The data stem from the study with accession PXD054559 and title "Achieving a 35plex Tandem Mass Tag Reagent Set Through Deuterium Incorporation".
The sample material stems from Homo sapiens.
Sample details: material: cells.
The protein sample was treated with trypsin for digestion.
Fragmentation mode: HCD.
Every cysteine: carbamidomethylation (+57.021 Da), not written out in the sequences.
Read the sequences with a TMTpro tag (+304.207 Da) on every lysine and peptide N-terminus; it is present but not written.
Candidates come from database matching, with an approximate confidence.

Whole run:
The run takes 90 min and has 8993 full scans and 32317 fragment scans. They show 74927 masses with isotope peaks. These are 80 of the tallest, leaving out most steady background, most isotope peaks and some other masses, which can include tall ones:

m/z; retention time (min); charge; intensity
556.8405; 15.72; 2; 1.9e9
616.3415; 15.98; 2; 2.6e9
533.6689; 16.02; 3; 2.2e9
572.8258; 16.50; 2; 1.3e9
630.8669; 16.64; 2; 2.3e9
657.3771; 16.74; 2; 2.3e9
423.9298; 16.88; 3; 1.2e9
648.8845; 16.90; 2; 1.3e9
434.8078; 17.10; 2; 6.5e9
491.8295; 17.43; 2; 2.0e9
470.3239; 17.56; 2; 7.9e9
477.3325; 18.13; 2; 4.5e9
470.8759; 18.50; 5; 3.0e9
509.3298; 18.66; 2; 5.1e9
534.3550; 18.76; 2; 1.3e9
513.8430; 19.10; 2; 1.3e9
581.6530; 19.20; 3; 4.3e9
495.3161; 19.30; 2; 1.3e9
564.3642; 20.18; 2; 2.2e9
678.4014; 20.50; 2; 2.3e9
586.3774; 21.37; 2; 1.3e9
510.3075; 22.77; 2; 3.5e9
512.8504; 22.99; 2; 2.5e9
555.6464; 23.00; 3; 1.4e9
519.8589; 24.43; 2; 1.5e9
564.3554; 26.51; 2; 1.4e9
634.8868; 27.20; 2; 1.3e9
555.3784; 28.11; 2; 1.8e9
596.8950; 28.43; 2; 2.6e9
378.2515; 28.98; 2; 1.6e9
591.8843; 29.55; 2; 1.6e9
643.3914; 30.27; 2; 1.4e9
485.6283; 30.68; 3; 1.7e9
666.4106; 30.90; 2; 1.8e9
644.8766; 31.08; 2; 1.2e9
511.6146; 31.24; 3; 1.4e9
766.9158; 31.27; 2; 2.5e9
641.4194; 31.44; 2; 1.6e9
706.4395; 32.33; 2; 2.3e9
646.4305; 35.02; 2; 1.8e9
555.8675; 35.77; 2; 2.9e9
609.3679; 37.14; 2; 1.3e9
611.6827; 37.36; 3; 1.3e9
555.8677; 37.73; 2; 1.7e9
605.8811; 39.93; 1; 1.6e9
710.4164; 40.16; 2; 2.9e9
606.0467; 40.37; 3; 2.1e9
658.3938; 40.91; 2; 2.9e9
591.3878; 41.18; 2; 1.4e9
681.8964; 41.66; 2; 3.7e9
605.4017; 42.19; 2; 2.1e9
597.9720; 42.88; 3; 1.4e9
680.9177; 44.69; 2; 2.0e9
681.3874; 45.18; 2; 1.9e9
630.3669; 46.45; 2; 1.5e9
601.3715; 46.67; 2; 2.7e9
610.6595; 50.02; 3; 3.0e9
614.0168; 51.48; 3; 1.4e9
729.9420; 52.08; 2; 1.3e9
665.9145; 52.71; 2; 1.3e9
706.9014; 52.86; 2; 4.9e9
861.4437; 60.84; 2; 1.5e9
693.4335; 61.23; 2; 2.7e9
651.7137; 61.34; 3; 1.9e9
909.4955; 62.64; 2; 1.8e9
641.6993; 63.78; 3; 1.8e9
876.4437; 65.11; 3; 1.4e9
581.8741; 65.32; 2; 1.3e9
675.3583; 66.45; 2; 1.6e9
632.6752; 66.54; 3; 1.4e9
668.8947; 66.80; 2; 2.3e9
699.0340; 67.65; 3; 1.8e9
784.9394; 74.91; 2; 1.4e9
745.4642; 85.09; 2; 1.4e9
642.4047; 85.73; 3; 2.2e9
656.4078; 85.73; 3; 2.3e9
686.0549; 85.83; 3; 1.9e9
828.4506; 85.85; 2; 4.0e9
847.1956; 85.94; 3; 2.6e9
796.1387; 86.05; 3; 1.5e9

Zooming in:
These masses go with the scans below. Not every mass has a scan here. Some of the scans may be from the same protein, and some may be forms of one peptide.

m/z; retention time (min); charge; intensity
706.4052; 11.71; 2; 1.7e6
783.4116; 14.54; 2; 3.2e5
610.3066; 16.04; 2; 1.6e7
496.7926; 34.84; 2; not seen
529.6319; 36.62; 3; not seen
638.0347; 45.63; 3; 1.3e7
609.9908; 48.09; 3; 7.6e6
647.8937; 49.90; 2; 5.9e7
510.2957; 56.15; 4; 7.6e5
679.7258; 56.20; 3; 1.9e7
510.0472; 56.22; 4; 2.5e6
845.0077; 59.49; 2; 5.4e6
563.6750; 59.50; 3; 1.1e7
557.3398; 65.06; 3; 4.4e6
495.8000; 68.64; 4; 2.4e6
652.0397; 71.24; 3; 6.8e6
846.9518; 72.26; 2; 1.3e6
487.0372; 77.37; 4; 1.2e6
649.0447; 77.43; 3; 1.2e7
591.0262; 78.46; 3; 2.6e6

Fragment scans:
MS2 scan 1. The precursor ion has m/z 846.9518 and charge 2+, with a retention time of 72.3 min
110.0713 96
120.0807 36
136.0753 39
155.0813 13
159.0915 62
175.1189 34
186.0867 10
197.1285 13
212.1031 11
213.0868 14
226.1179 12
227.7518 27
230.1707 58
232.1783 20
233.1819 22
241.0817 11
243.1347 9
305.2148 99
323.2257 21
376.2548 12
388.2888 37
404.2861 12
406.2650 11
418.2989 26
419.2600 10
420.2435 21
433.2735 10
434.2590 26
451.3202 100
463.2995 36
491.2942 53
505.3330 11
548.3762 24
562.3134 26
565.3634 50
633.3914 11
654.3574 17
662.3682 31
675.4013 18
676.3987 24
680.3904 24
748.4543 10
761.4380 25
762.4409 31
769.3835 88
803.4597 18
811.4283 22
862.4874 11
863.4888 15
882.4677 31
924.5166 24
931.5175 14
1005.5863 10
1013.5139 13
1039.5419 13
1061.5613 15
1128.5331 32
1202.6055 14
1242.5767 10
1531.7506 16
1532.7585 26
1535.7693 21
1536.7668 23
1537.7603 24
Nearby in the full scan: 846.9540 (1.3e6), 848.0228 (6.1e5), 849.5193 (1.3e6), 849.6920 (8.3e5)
Peak identities:
- y1, 451.3202
- y2, 565.3634
- y3, 680.3904
- y4, 811.4283
- y5, 924.5166
- y6, 1039.5419
- y7, 1202.6055
- b1, 491.2942
- b2, 654.3574
- b3, 769.3835
- b4, 882.4677
- b5, 1013.5139
- b6, 1128.5331
- b7, 1242.5767
- a1, 463.2995
- imm Y, 136.0753
- imm W, 159.0915
- cleaved tag, 305.2148
Leading candidate: WYDLMDNK
Probability correct: 99%
From: Extended synaptotagmin-1 (ESYT1, Q9BSJ8)

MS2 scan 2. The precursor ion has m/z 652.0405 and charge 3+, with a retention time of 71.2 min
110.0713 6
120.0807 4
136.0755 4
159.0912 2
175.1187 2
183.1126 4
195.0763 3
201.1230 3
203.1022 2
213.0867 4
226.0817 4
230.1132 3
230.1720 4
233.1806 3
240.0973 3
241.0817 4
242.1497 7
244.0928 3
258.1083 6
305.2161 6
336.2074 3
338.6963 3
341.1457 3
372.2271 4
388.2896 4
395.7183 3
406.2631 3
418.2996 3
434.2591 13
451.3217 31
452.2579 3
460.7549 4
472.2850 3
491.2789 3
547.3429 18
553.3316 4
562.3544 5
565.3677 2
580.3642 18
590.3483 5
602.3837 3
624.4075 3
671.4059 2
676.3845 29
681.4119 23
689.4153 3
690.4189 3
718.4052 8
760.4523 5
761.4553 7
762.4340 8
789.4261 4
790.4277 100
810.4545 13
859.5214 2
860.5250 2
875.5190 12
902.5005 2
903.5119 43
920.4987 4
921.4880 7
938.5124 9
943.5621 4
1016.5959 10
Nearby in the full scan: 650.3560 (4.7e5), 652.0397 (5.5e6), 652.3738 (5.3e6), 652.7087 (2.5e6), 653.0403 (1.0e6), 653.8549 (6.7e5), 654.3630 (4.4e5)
Peak identities:
- y1, 451.3217
- y2, 580.3642
- y3, 681.4119
- y4, 810.4545
- y5, 938.5124
- b1, 434.2591
- b2, 547.3429
- b3, 676.3845
- b4, 790.4277
- b5, 903.5119
- b6, 1016.5959
- y2-H2O, 562.3544
- y5-H2O, 920.4987
- y5-NH3, 921.4880
- y5-H2O^2, 460.7549
- a1, 406.2631
- a4, 762.4340
- a5, 875.5190
- int EN-H2O, 226.0817
- int QE-CO, 230.1132
- int QE-H2O, 240.0973
- int IQ, 242.1497
- int EN, 244.0928
- int QE, 258.1083
- cleaved tag, 305.2161
Leading candidate: ELENIIQETEK
Probability correct: 99%
From: Protein OS-9 (OS9, Q13438)

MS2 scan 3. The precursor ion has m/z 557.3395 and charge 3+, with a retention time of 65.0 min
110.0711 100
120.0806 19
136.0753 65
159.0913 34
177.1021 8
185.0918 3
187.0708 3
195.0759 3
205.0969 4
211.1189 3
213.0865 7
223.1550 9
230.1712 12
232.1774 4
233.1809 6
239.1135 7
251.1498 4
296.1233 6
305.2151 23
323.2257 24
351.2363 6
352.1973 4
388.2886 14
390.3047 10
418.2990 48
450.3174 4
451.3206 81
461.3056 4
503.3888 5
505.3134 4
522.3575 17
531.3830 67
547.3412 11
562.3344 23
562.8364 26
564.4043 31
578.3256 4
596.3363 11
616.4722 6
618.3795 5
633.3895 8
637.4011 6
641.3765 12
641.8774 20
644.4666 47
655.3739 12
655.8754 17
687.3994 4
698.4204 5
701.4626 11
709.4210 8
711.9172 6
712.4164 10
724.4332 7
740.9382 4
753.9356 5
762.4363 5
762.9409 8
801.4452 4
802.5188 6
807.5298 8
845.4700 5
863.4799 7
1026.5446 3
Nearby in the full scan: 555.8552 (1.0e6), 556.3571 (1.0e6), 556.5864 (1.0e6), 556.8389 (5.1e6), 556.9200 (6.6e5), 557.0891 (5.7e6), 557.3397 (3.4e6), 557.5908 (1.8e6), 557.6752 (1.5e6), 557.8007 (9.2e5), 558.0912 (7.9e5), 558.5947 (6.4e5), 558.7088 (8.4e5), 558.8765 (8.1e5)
Peak identities:
- y1, 451.3206
- y2, 522.3575
- y5, 863.4799
- y6, 1026.5446
- b1, 418.2990
- b2, 531.3830
- b3, 644.4666
- b4, 807.5298
- y3-H2O, 633.3895
- y5-H2O, 845.4700
- a1, 390.3047
- a2, 503.3888
- a3, 616.4722
- imm Y, 136.0753
- cleaved tag, 305.2151
Leading candidate: LLIYET(-h2o)EAK
Probability correct: 45%
Alternatives: LLIYETE(-h2o)AK 30%; LLIYE(-h2o)TEAK 15%
Too few site-determining ions to place the modification firmly.
From: RNA-binding protein 25 (RBM25, P49756)

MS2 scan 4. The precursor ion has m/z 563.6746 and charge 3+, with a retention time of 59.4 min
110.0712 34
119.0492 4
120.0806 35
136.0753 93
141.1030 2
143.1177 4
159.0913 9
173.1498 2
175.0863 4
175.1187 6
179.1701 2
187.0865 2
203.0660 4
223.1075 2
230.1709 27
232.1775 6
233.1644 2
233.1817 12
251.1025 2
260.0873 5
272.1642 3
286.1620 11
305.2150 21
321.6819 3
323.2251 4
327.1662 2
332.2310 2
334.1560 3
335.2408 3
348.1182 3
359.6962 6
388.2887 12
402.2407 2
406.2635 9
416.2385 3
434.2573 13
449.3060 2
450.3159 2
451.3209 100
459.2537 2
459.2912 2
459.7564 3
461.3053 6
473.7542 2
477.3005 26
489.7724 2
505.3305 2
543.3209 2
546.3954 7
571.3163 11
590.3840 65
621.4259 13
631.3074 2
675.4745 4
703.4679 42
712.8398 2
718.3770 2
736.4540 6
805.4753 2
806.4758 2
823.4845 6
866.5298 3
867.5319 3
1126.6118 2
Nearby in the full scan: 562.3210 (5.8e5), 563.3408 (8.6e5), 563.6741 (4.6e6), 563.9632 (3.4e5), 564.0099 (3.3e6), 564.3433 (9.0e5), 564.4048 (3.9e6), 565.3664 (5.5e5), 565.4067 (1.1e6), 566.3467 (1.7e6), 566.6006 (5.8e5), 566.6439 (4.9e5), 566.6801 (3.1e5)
Peak identities:
- y1, 451.3209
- y3, 621.4259
- y4, 736.4540
- y5, 823.4845
- b1, 406.2635
- b2, 477.3005
- b3, 590.3840
- b4, 703.4679
- b5, 866.5298
- y2-H2O, 546.3954
- y5-H2O, 805.4753
- b2-H2O, 459.2912
- a2, 449.3060
- a4, 675.4745
- int SD, 203.0660
- int YS-CO, 223.1075
- int YS, 251.1025
- int SDG, 260.0873
- imm Y, 136.0753
- cleaved tag, 305.2150
Leading candidate: TALIYSDGLK
Probability correct: 99%
From: Kinetochore-associated protein 1 (KNTC1, P50748)

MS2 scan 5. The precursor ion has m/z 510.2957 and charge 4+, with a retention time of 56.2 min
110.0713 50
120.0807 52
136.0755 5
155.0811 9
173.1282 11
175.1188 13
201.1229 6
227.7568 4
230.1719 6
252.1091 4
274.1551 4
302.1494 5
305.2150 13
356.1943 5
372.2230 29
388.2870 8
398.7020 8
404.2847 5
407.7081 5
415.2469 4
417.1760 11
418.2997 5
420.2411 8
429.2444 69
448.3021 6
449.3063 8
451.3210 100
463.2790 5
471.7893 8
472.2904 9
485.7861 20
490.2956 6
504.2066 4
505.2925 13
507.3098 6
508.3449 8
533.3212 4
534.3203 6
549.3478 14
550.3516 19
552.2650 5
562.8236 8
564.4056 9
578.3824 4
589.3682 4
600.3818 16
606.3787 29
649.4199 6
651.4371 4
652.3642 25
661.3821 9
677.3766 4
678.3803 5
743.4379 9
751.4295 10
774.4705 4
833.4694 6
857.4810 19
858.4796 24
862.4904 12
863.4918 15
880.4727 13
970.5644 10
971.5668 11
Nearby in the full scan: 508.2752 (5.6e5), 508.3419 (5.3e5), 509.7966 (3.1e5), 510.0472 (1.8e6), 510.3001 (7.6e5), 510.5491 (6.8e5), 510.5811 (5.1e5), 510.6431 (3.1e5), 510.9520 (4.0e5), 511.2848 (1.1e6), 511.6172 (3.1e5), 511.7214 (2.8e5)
Peak identities:
- y1, 451.3210
- y2, 564.4056
- y3, 651.4371
- b2, 507.3098
- b3, 606.3787
- b4, 743.4379
- b4^2, 372.2230
- b5, 857.4810
- b5^2, 429.2444
- b6, 970.5644
- b6^2, 485.7861
- b8^2, 562.8236
- b5-H2O^2, 420.2411
- a3, 578.3824
- int PG, 155.0811
- int TV-CO, 173.1282
- int TV, 201.1229
- int HN, 252.1091
- int PGF, 302.1494
- int PGFD, 417.1760
- int PGFDS, 504.2066
- imm H, 110.0713
- imm F, 120.0807
- cleaved tag, 305.2150
- b5 isotope, 858.4796
- b6 isotope, 971.5668
Leading candidate: TTVHNIPGFDSIK via the M+1 peak
Probability correct: 99%
From: Protein kintoun (DNAAF2, Q9NVR5)

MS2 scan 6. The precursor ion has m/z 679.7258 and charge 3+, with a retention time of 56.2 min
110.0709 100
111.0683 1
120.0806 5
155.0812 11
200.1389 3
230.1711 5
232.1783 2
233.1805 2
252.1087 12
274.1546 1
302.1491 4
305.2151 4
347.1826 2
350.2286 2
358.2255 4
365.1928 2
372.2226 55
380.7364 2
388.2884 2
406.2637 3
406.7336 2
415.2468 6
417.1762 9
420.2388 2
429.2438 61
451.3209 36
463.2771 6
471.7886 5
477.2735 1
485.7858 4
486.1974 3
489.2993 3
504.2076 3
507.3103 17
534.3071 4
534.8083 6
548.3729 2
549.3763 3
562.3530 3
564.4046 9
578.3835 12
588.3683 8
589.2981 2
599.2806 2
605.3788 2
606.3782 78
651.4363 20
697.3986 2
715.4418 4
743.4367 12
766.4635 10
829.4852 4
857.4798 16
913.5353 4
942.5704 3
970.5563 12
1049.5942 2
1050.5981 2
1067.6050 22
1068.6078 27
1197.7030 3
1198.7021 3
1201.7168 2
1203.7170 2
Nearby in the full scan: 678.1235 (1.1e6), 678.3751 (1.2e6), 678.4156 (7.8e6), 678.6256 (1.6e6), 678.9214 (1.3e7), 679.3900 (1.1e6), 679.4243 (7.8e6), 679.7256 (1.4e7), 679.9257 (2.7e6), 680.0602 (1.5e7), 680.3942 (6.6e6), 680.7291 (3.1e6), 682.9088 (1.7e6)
Peak identities:
- y1, 451.3209
- y2, 564.4046
- y3, 651.4363
- y4, 766.4635
- y5, 913.5353
- b1, 406.2637
- b2, 507.3103
- b3, 606.3782
- b4, 743.4367
- b4^2, 372.2226
- b5, 857.4798
- b5^2, 429.2438
- b6, 970.5563
- b6^2, 485.7858
- b7^2, 534.3071
- b2-H2O, 489.2993
- b3-H2O, 588.3683
- b5-H2O^2, 420.2388
- b6-NH3^2, 477.2735
- b7-NH3, 1050.5981
- a3, 578.3835
- a4, 715.4418
- a5, 829.4852
- a6, 942.5704
- int PG, 155.0812
- int HN, 252.1087
- int PGF, 302.1491
- int HNI, 365.1928
- int PGFD, 417.1762
- int PGFDS, 504.2076
- imm H, 110.0709
- imm F, 120.0806
- cleaved tag, 305.2151
Leading candidate: TTVHNIPGFDSIK
Probability correct: 99%
From: Protein kintoun (DNAAF2, Q9NVR5)

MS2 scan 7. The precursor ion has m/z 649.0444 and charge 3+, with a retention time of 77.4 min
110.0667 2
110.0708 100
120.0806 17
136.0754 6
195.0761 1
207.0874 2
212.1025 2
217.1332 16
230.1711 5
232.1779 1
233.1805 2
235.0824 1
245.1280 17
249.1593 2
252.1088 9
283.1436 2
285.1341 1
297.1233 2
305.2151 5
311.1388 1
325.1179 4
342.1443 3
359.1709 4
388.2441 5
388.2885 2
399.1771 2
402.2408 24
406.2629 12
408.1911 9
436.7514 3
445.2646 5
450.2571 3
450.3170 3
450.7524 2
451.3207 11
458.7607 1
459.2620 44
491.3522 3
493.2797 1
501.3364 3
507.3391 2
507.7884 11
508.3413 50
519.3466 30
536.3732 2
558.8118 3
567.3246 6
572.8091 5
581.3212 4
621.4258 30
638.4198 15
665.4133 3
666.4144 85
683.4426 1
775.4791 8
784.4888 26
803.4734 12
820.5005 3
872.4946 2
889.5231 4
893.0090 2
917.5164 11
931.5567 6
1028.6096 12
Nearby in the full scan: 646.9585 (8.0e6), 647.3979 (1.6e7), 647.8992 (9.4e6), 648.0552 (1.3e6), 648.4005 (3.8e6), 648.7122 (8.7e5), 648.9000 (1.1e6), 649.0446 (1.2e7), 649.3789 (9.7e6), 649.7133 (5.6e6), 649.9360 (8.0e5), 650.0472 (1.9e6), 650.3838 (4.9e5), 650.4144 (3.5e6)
Peak identities:
- y1, 451.3207
- y2, 508.3413
- y3, 621.4258
- y4, 784.4888
- y5, 931.5567
- y6, 1028.6096
- b1, 406.2629
- b2, 519.3466
- b3, 666.4144
- b4, 803.4734
- b4^2, 402.2408
- b5, 917.5164
- b5^2, 459.2620
- b6^2, 507.7884
- b7^2, 581.3212
- b2-H2O, 501.3364
- b5-H2O^2, 450.2571
- b5-NH3^2, 450.7524
- b7-NH3^2, 572.8091
- a2, 491.3522
- a3, 638.4198
- a4, 775.4791
- a5, 889.5231
- int NP, 212.1025
- int PF-CO, 217.1332
- int PF, 245.1280
- int HN, 252.1088
- int FY-CO, 283.1436
- int FH, 285.1341
- int FY, 311.1388
- int NPF, 359.1709
- int FHN, 399.1771
- int PFY, 408.1911
- imm H, 110.0708
- imm F, 120.0806
- imm Y, 136.0754
- cleaved tag, 305.2151
Leading candidate: TLFHNPFYIGK
Probability correct: 99%
From: Myotubularin-related protein 10 (MTMR10, Q9NXD2)

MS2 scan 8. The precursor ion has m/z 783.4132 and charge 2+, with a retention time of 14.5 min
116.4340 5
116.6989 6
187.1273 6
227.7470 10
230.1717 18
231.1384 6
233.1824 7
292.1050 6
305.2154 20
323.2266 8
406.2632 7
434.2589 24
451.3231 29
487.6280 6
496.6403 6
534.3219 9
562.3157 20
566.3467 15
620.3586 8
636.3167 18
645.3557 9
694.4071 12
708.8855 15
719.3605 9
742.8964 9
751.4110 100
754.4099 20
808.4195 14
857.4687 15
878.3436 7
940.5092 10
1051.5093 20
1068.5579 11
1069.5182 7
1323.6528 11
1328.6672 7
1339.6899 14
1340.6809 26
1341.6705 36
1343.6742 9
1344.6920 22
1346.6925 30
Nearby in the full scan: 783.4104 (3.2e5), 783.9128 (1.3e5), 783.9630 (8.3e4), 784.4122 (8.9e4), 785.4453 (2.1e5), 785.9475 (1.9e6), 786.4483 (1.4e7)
Peak identities:
- y1, 451.3231
- y2, 566.3467
- y3, 694.4071
- y4, 857.4687
- b1, 434.2589
- b2, 562.3157
- y5-CH4SO, 940.5092
- b3-CH4SO, 645.3557
- b4-CH4SO, 808.4195
- b6-CH4SO, 1051.5093
- a1, 406.2632
- a2, 534.3219
- precursor-CH4SO^2, 751.4110
- cleaved tag, 305.2154
Leading candidate: EQM(ox)YQDK
Probability correct: 99%
From: Sin3 histone deacetylase corepressor complex component SDS3 (SUDS3, Q9H7L9)

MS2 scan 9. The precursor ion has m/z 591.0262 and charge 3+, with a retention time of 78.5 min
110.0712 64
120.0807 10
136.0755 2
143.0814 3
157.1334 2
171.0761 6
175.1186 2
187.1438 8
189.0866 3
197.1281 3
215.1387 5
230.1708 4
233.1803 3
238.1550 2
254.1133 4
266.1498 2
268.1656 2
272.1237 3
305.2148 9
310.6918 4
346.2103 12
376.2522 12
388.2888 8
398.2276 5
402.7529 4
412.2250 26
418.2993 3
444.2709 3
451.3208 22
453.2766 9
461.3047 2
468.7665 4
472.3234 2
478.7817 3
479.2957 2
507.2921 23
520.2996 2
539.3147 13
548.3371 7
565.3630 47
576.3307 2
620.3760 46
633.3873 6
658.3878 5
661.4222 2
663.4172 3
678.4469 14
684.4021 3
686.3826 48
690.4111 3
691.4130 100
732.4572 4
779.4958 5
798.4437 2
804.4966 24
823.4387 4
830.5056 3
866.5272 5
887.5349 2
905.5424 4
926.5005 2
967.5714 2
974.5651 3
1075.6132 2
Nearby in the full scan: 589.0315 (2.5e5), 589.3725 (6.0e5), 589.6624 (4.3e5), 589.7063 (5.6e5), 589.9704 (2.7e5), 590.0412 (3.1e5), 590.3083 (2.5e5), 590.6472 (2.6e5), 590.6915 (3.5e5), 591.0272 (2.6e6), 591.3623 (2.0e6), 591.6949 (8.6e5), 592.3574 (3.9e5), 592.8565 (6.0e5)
Peak identities:
- y1, 451.3208
- y2, 565.3630
- y3, 678.4469
- y4, 779.4958
- y5, 866.5272
- y6, 967.5714
- b1, 376.2522
- b2, 507.2921
- b3, 620.3760
- b4, 691.4130
- b5, 804.4966
- b6, 905.5424
- y2-NH3, 548.3371
- y3-NH3, 661.4222
- b6-H2O, 887.5349
- b7-H2O, 974.5651
- b8-H2O, 1075.6132
- a2, 479.2957
- a4, 663.4172
- int TS-H2O, 171.0761
- int LT-CO, 187.1438
- int TS, 189.0866
- int LT-H2O, 197.1281
- int LT, 215.1387
- cleaved tag, 305.2148
Leading candidate: AMLALTSTLNK
Probability correct: 99%
From: Protein OS-9 (OS9, Q13438)

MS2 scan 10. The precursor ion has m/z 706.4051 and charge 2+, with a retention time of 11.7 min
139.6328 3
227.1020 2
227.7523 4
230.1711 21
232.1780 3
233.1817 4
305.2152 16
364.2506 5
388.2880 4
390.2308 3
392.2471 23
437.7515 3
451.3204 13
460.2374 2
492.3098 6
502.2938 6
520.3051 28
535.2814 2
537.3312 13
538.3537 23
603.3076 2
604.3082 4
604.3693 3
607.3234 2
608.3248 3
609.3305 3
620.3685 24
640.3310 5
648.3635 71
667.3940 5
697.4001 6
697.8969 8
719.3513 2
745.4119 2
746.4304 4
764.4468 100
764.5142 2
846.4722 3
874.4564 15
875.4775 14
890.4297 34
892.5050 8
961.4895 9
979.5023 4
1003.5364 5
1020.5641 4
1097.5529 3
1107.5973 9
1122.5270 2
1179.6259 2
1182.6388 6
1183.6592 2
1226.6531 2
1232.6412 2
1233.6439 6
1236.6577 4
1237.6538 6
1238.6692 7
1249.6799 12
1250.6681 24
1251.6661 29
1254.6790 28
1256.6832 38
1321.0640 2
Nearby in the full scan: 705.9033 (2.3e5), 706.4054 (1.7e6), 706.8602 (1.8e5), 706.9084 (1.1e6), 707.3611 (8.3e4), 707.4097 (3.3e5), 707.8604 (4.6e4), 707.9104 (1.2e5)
Peak identities:
- y1, 451.3204
- y2, 538.3537
- y3, 667.3940
- y4, 764.4468
- y5, 892.5050
- y6, 1020.5641
- b1, 392.2471
- b2, 520.3051
- b3, 648.3635
- b4, 745.4119
- b5, 874.4564
- b6, 961.4895
- y4-H2O, 746.4304
- y5-NH3, 875.4775
- y5-H2O^2, 437.7515
- y6-NH3, 1003.5364
- b2-H2O, 502.2938
- a1, 364.2506
- a2, 492.3098
- a3, 620.3685
- precursor-H2O^2, 697.4001
- precursor-NH3^2, 697.8969
- int PE, 227.1020
- cleaved tag, 305.2152
Leading candidate: SQQPESK
Probability correct: 99%
From: Protein kintoun (DNAAF2, Q9NVR5)

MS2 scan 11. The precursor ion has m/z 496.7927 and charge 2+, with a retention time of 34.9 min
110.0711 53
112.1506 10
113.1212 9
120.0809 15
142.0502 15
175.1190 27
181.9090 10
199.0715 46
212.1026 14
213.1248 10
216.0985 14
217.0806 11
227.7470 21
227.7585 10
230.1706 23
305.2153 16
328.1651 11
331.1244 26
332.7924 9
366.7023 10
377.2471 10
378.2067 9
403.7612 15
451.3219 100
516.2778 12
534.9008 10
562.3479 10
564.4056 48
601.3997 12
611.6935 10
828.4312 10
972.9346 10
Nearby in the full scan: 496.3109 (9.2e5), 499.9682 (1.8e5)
Peak identities: no ion series assigned
Leading candidate: unassigned

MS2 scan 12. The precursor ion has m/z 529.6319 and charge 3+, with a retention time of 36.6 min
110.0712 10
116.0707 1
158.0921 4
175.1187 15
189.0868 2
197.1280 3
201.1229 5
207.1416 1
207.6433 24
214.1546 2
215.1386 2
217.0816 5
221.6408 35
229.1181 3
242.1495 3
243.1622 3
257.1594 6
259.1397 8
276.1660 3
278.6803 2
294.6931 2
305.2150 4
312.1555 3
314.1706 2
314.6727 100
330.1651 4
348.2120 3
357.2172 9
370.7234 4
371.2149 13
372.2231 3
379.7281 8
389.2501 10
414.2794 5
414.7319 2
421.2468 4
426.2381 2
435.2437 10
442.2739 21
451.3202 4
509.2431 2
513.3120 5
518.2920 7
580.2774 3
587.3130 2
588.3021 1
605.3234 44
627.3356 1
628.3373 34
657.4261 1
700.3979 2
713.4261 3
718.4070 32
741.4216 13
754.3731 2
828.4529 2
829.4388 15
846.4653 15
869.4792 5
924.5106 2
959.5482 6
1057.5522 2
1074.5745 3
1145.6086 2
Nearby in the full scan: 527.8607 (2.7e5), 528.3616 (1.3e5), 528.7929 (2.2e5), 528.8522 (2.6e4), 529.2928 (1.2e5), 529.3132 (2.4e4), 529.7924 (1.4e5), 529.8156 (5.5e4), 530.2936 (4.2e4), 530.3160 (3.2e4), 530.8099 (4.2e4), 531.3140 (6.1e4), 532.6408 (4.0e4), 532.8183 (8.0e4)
Peak identities:
- y1, 175.1187
- y2, 276.1660
- y3, 389.2501
- y4, 518.2920
- y5, 605.3234
- y6, 718.4070
- y7, 846.4653
- y8, 959.5482
- y9, 1074.5745
- y10, 1145.6086
- b1, 442.2739
- b1^2, 221.6408
- b2, 513.3120
- b2^2, 257.1594
- b3, 628.3373
- b3^2, 314.6727
- b4, 741.4216
- b4^2, 371.2149
- b5, 869.4792
- b5^2, 435.2437
- y1-NH3, 158.0921
- y2-NH3, 259.1397
- y3-NH3, 372.2231
- y5-H2O, 587.3130
- y5-NH3, 588.3021
- y6-H2O, 700.3979
- y7-H2O, 828.4529
- y7-NH3, 829.4388
- y7-H2O^2, 414.7319
- y9-NH3, 1057.5522
- b5-H2O^2, 426.2381
- a1, 414.2794
- a4, 713.4261
- int SE-CO, 189.0868
- int LT-H2O, 197.1280
- int IS, 201.1229
- int LQ-CO, 214.1546
- int LT, 215.1386
- int SE, 217.0816
- int DL, 229.1181
- int LQ, 242.1495
- int ISE-H2O, 312.1555
- int ISE, 330.1651
- imm H, 110.0712
- cleaved tag, 305.2150
Leading candidate: HADLQISELTR
Probability correct: 99%
From: Centrosomal protein of 128 kDa (CEP128, Q6ZU80)

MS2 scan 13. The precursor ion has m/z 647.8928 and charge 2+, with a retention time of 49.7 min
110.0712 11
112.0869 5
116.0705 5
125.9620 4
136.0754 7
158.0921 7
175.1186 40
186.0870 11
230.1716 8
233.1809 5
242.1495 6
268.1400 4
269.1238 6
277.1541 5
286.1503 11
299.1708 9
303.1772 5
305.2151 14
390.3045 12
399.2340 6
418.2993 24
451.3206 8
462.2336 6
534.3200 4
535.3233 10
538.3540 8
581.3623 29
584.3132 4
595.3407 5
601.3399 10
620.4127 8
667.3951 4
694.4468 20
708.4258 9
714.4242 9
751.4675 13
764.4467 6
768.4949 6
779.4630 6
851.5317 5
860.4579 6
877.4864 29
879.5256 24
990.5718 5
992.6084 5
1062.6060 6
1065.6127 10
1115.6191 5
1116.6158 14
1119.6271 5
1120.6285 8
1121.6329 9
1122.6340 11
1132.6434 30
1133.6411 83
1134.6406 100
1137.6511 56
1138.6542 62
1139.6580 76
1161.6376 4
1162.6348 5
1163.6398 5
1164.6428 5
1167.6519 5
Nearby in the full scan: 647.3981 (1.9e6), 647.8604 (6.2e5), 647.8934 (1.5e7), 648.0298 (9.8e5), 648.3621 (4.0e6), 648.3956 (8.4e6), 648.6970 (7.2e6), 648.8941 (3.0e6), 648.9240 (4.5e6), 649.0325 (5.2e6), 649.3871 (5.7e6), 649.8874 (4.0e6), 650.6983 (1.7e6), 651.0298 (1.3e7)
Peak identities:
- y1, 175.1186
- y2, 303.1772
- y5, 601.3399
- y6, 714.4242
- y7, 877.4864
- b1, 418.2993
- b2, 581.3623
- b3, 694.4468
- b4, 751.4675
- b5, 879.5256
- b6, 992.6084
- y1-NH3, 158.0921
- y2-NH3, 286.1503
- y3-NH3, 399.2340
- y5-NH3, 584.3132
- y7-NH3, 860.4579
- a1, 390.3045
- a5, 851.5317
- int LGQ, 299.1708
- int YLGQ, 462.2336
- imm R-NH3, 112.0869
- imm Y, 136.0754
- cleaved tag, 305.2151
Leading candidate: IYLGQLQR
Probability correct: 99%
From: Sin3 histone deacetylase corepressor complex component SDS3 (SUDS3, Q9H7L9)

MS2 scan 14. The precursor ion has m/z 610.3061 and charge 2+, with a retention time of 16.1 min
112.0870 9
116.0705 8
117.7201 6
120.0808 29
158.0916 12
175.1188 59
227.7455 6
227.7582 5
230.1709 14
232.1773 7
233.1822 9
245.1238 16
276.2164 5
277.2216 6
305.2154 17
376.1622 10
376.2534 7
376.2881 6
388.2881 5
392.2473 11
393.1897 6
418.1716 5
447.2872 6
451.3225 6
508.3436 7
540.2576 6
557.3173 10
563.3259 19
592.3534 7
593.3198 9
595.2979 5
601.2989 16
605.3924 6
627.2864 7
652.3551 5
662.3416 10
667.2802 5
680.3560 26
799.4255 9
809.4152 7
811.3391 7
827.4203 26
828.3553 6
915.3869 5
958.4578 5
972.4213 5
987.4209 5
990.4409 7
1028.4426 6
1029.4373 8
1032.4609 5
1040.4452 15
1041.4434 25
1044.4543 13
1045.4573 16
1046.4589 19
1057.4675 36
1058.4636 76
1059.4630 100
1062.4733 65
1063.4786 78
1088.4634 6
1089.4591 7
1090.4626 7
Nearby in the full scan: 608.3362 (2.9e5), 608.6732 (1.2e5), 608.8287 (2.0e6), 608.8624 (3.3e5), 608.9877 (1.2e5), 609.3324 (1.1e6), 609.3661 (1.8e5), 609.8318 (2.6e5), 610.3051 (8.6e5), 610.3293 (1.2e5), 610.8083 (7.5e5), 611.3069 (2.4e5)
Peak identities:
- y1, 175.1188
- y3, 393.1897
- y4, 540.2576
- y5, 627.2864
- y7, 828.3553
- b1, 392.2473
- b3, 593.3198
- b4, 680.3560
- b5, 827.4203
- b6, 958.4578
- y1-NH3, 158.0916
- y2-NH3, 245.1238
- y3-NH3, 376.1622
- y7-NH3, 811.3391
- b4-H2O, 662.3416
- b5-H2O, 809.4152
- a4, 652.3551
- a5, 799.4255
- precursor-H2O^2, 601.2989
- imm R-NH3, 112.0870
- imm F, 120.0808
- cleaved tag, 305.2154
Leading candidate: SNSSFMSR
Probability correct: 99%
From: Extended synaptotagmin-1 (ESYT1, Q9BSJ8)

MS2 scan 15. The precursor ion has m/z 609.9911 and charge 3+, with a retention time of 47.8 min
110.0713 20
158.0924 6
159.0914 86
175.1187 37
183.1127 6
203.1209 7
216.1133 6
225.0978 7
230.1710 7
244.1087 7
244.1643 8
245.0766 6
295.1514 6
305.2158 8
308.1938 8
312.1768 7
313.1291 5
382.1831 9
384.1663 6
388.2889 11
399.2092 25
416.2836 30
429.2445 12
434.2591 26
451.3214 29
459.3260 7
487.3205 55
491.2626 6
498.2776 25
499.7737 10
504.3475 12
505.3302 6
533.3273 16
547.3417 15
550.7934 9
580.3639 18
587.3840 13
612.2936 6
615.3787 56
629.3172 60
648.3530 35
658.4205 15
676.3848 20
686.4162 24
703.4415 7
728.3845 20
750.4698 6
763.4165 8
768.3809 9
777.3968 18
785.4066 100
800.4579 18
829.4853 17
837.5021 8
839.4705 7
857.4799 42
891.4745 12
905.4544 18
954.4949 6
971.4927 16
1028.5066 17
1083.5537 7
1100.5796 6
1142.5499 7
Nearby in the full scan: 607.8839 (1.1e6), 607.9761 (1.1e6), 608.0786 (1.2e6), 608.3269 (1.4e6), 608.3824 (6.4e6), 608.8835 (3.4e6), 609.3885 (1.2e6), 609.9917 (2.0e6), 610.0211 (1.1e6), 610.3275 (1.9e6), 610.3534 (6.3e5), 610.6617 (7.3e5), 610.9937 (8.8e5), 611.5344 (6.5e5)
Peak identities:
- y1, 175.1187
- y2, 312.1768
- y3, 399.2092
- y4, 498.2776
- y5, 629.3172
- y6, 728.3845
- y7, 785.4066
- y8, 971.4927
- y9, 1028.5066
- y10, 1142.5499
- b4, 686.4162
- b5, 800.4579
- b6, 857.4799
- b8, 1100.5796
- y1-NH3, 158.0924
- y2-NH3, 295.1514
- y3-NH3, 382.1831
- y5-NH3, 612.2936
- y7-NH3, 768.3809
- b6-H2O, 839.4705
- b8-NH3, 1083.5537
- a4, 658.4205
- a6, 829.4853
- int GW-CO, 216.1133
- int SH, 225.0978
- int GW, 244.1087
- imm H, 110.0713
- imm W, 159.0914
- cleaved tag, 305.2158
Leading candidate: LAQS(-h2o)NGWGVMVSHR
Probability correct: 85%
Alternatives: another sequence or form 15%
From: Beta-enolase (ENO3, P13929)

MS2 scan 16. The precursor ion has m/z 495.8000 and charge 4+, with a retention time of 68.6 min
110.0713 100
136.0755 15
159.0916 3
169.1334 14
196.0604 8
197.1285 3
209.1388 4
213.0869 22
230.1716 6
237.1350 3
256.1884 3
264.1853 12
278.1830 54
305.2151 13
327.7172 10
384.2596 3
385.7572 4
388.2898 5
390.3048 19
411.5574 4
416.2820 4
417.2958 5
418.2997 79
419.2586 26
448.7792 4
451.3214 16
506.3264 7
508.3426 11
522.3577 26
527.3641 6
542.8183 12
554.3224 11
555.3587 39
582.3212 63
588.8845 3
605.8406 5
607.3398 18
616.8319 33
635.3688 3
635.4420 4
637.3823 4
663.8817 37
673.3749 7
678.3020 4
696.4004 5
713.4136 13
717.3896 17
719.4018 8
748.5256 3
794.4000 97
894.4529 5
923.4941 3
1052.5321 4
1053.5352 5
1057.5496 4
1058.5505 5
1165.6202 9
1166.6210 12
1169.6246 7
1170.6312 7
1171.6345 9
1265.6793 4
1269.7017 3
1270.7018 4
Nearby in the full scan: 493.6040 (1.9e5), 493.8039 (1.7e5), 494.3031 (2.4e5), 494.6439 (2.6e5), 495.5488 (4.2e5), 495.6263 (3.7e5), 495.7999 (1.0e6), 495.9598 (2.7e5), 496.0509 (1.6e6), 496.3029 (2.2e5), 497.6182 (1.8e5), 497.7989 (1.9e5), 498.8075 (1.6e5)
Peak identities:
- y1, 451.3214
- y2, 522.3577
- y3, 635.4420
- y4, 748.5256
- y7^2, 542.8183
- y8^2, 607.3398
- y9^2, 663.8817
- y10^2, 713.4136
- b1, 418.2997
- b2, 555.3587
- b2^2, 278.1830
- b3^2, 327.7172
- b4^2, 384.2596
- b5^2, 448.7792
- b8^2, 616.8319
- b9^2, 673.3749
- a1, 390.3048
- a2, 527.3641
- int HV-CO, 209.1388
- int HV, 237.1350
- imm H, 110.0713
- cleaved tag, 305.2151
Leading candidate: IHVLEAQDLIAK with a sodium ion in place of a proton (+21.982 Da); the site is not settled
Probability correct: 90%
From: Extended synaptotagmin-1 (ESYT1, Q9BSJ8)

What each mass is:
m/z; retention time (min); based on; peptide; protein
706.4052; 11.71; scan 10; SQQPESK; DNAAF2
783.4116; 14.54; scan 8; EQM(ox)YQDK; SUDS3
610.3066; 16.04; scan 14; SNSSFMSR; ESYT1
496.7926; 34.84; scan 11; unknown; -
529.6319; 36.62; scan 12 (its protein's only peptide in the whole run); HADLQISELTR; CEP128 (rests on one peptide)
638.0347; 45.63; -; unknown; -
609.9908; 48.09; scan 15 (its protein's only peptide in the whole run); LAQS(-h2o)NGWGVMVSHR; ENO3 (rests on one peptide)
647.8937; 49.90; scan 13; IYLGQLQR; SUDS3
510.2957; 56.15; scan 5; TTVHNIPGFDSIK via the M+1 peak; DNAAF2
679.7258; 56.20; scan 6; TTVHNIPGFDSIK; DNAAF2
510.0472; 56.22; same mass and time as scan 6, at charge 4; TTVHNIPGFDSIK; DNAAF2
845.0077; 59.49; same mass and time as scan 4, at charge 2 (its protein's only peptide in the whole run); TALIYSDGLK; KNTC1 (rests on one peptide)
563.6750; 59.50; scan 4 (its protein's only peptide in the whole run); TALIYSDGLK; KNTC1 (rests on one peptide)
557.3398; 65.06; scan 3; LLIYET(-h2o)EAK (site uncertain); RBM25
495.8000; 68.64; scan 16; IHVLEAQDLIAK with a sodium ion in place of a proton (+21.982 Da); the site is not settled; ESYT1
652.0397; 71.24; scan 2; ELENIIQETEK; OS9
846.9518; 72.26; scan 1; WYDLMDNK; ESYT1
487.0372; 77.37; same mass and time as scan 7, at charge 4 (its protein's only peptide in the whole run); TLFHNPFYIGK; MTMR10 (rests on one peptide)
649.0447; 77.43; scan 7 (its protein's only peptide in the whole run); TLFHNPFYIGK; MTMR10 (rests on one peptide)
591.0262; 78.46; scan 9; AMLALTSTLNK; OS9

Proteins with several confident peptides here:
- Scans 1, 14 and 16: 3 peptides of Extended synaptotagmin-1 (ESYT1, Q9BSJ8). These scans cover residues 651-662, 1061-1068 and 1092-1099 of its 1104 residues.
- Scans 2 and 9: 2 peptides of Protein OS-9 (OS9, Q13438). These scans cover residues 463-473 and 489-499 of its 667 residues.
- Scans 5, 6 and 10: 2 peptides of Protein kintoun (DNAAF2, Q9NVR5). These scans cover residues 743-749 and 793-805 of its 837 residues.
- Scans 8 and 13: 2 peptides of Sin3 histone deacetylase corepressor complex component SDS3 (SUDS3, Q9H7L9). These scans cover residues 70-76 and 310-317 of its 328 residues.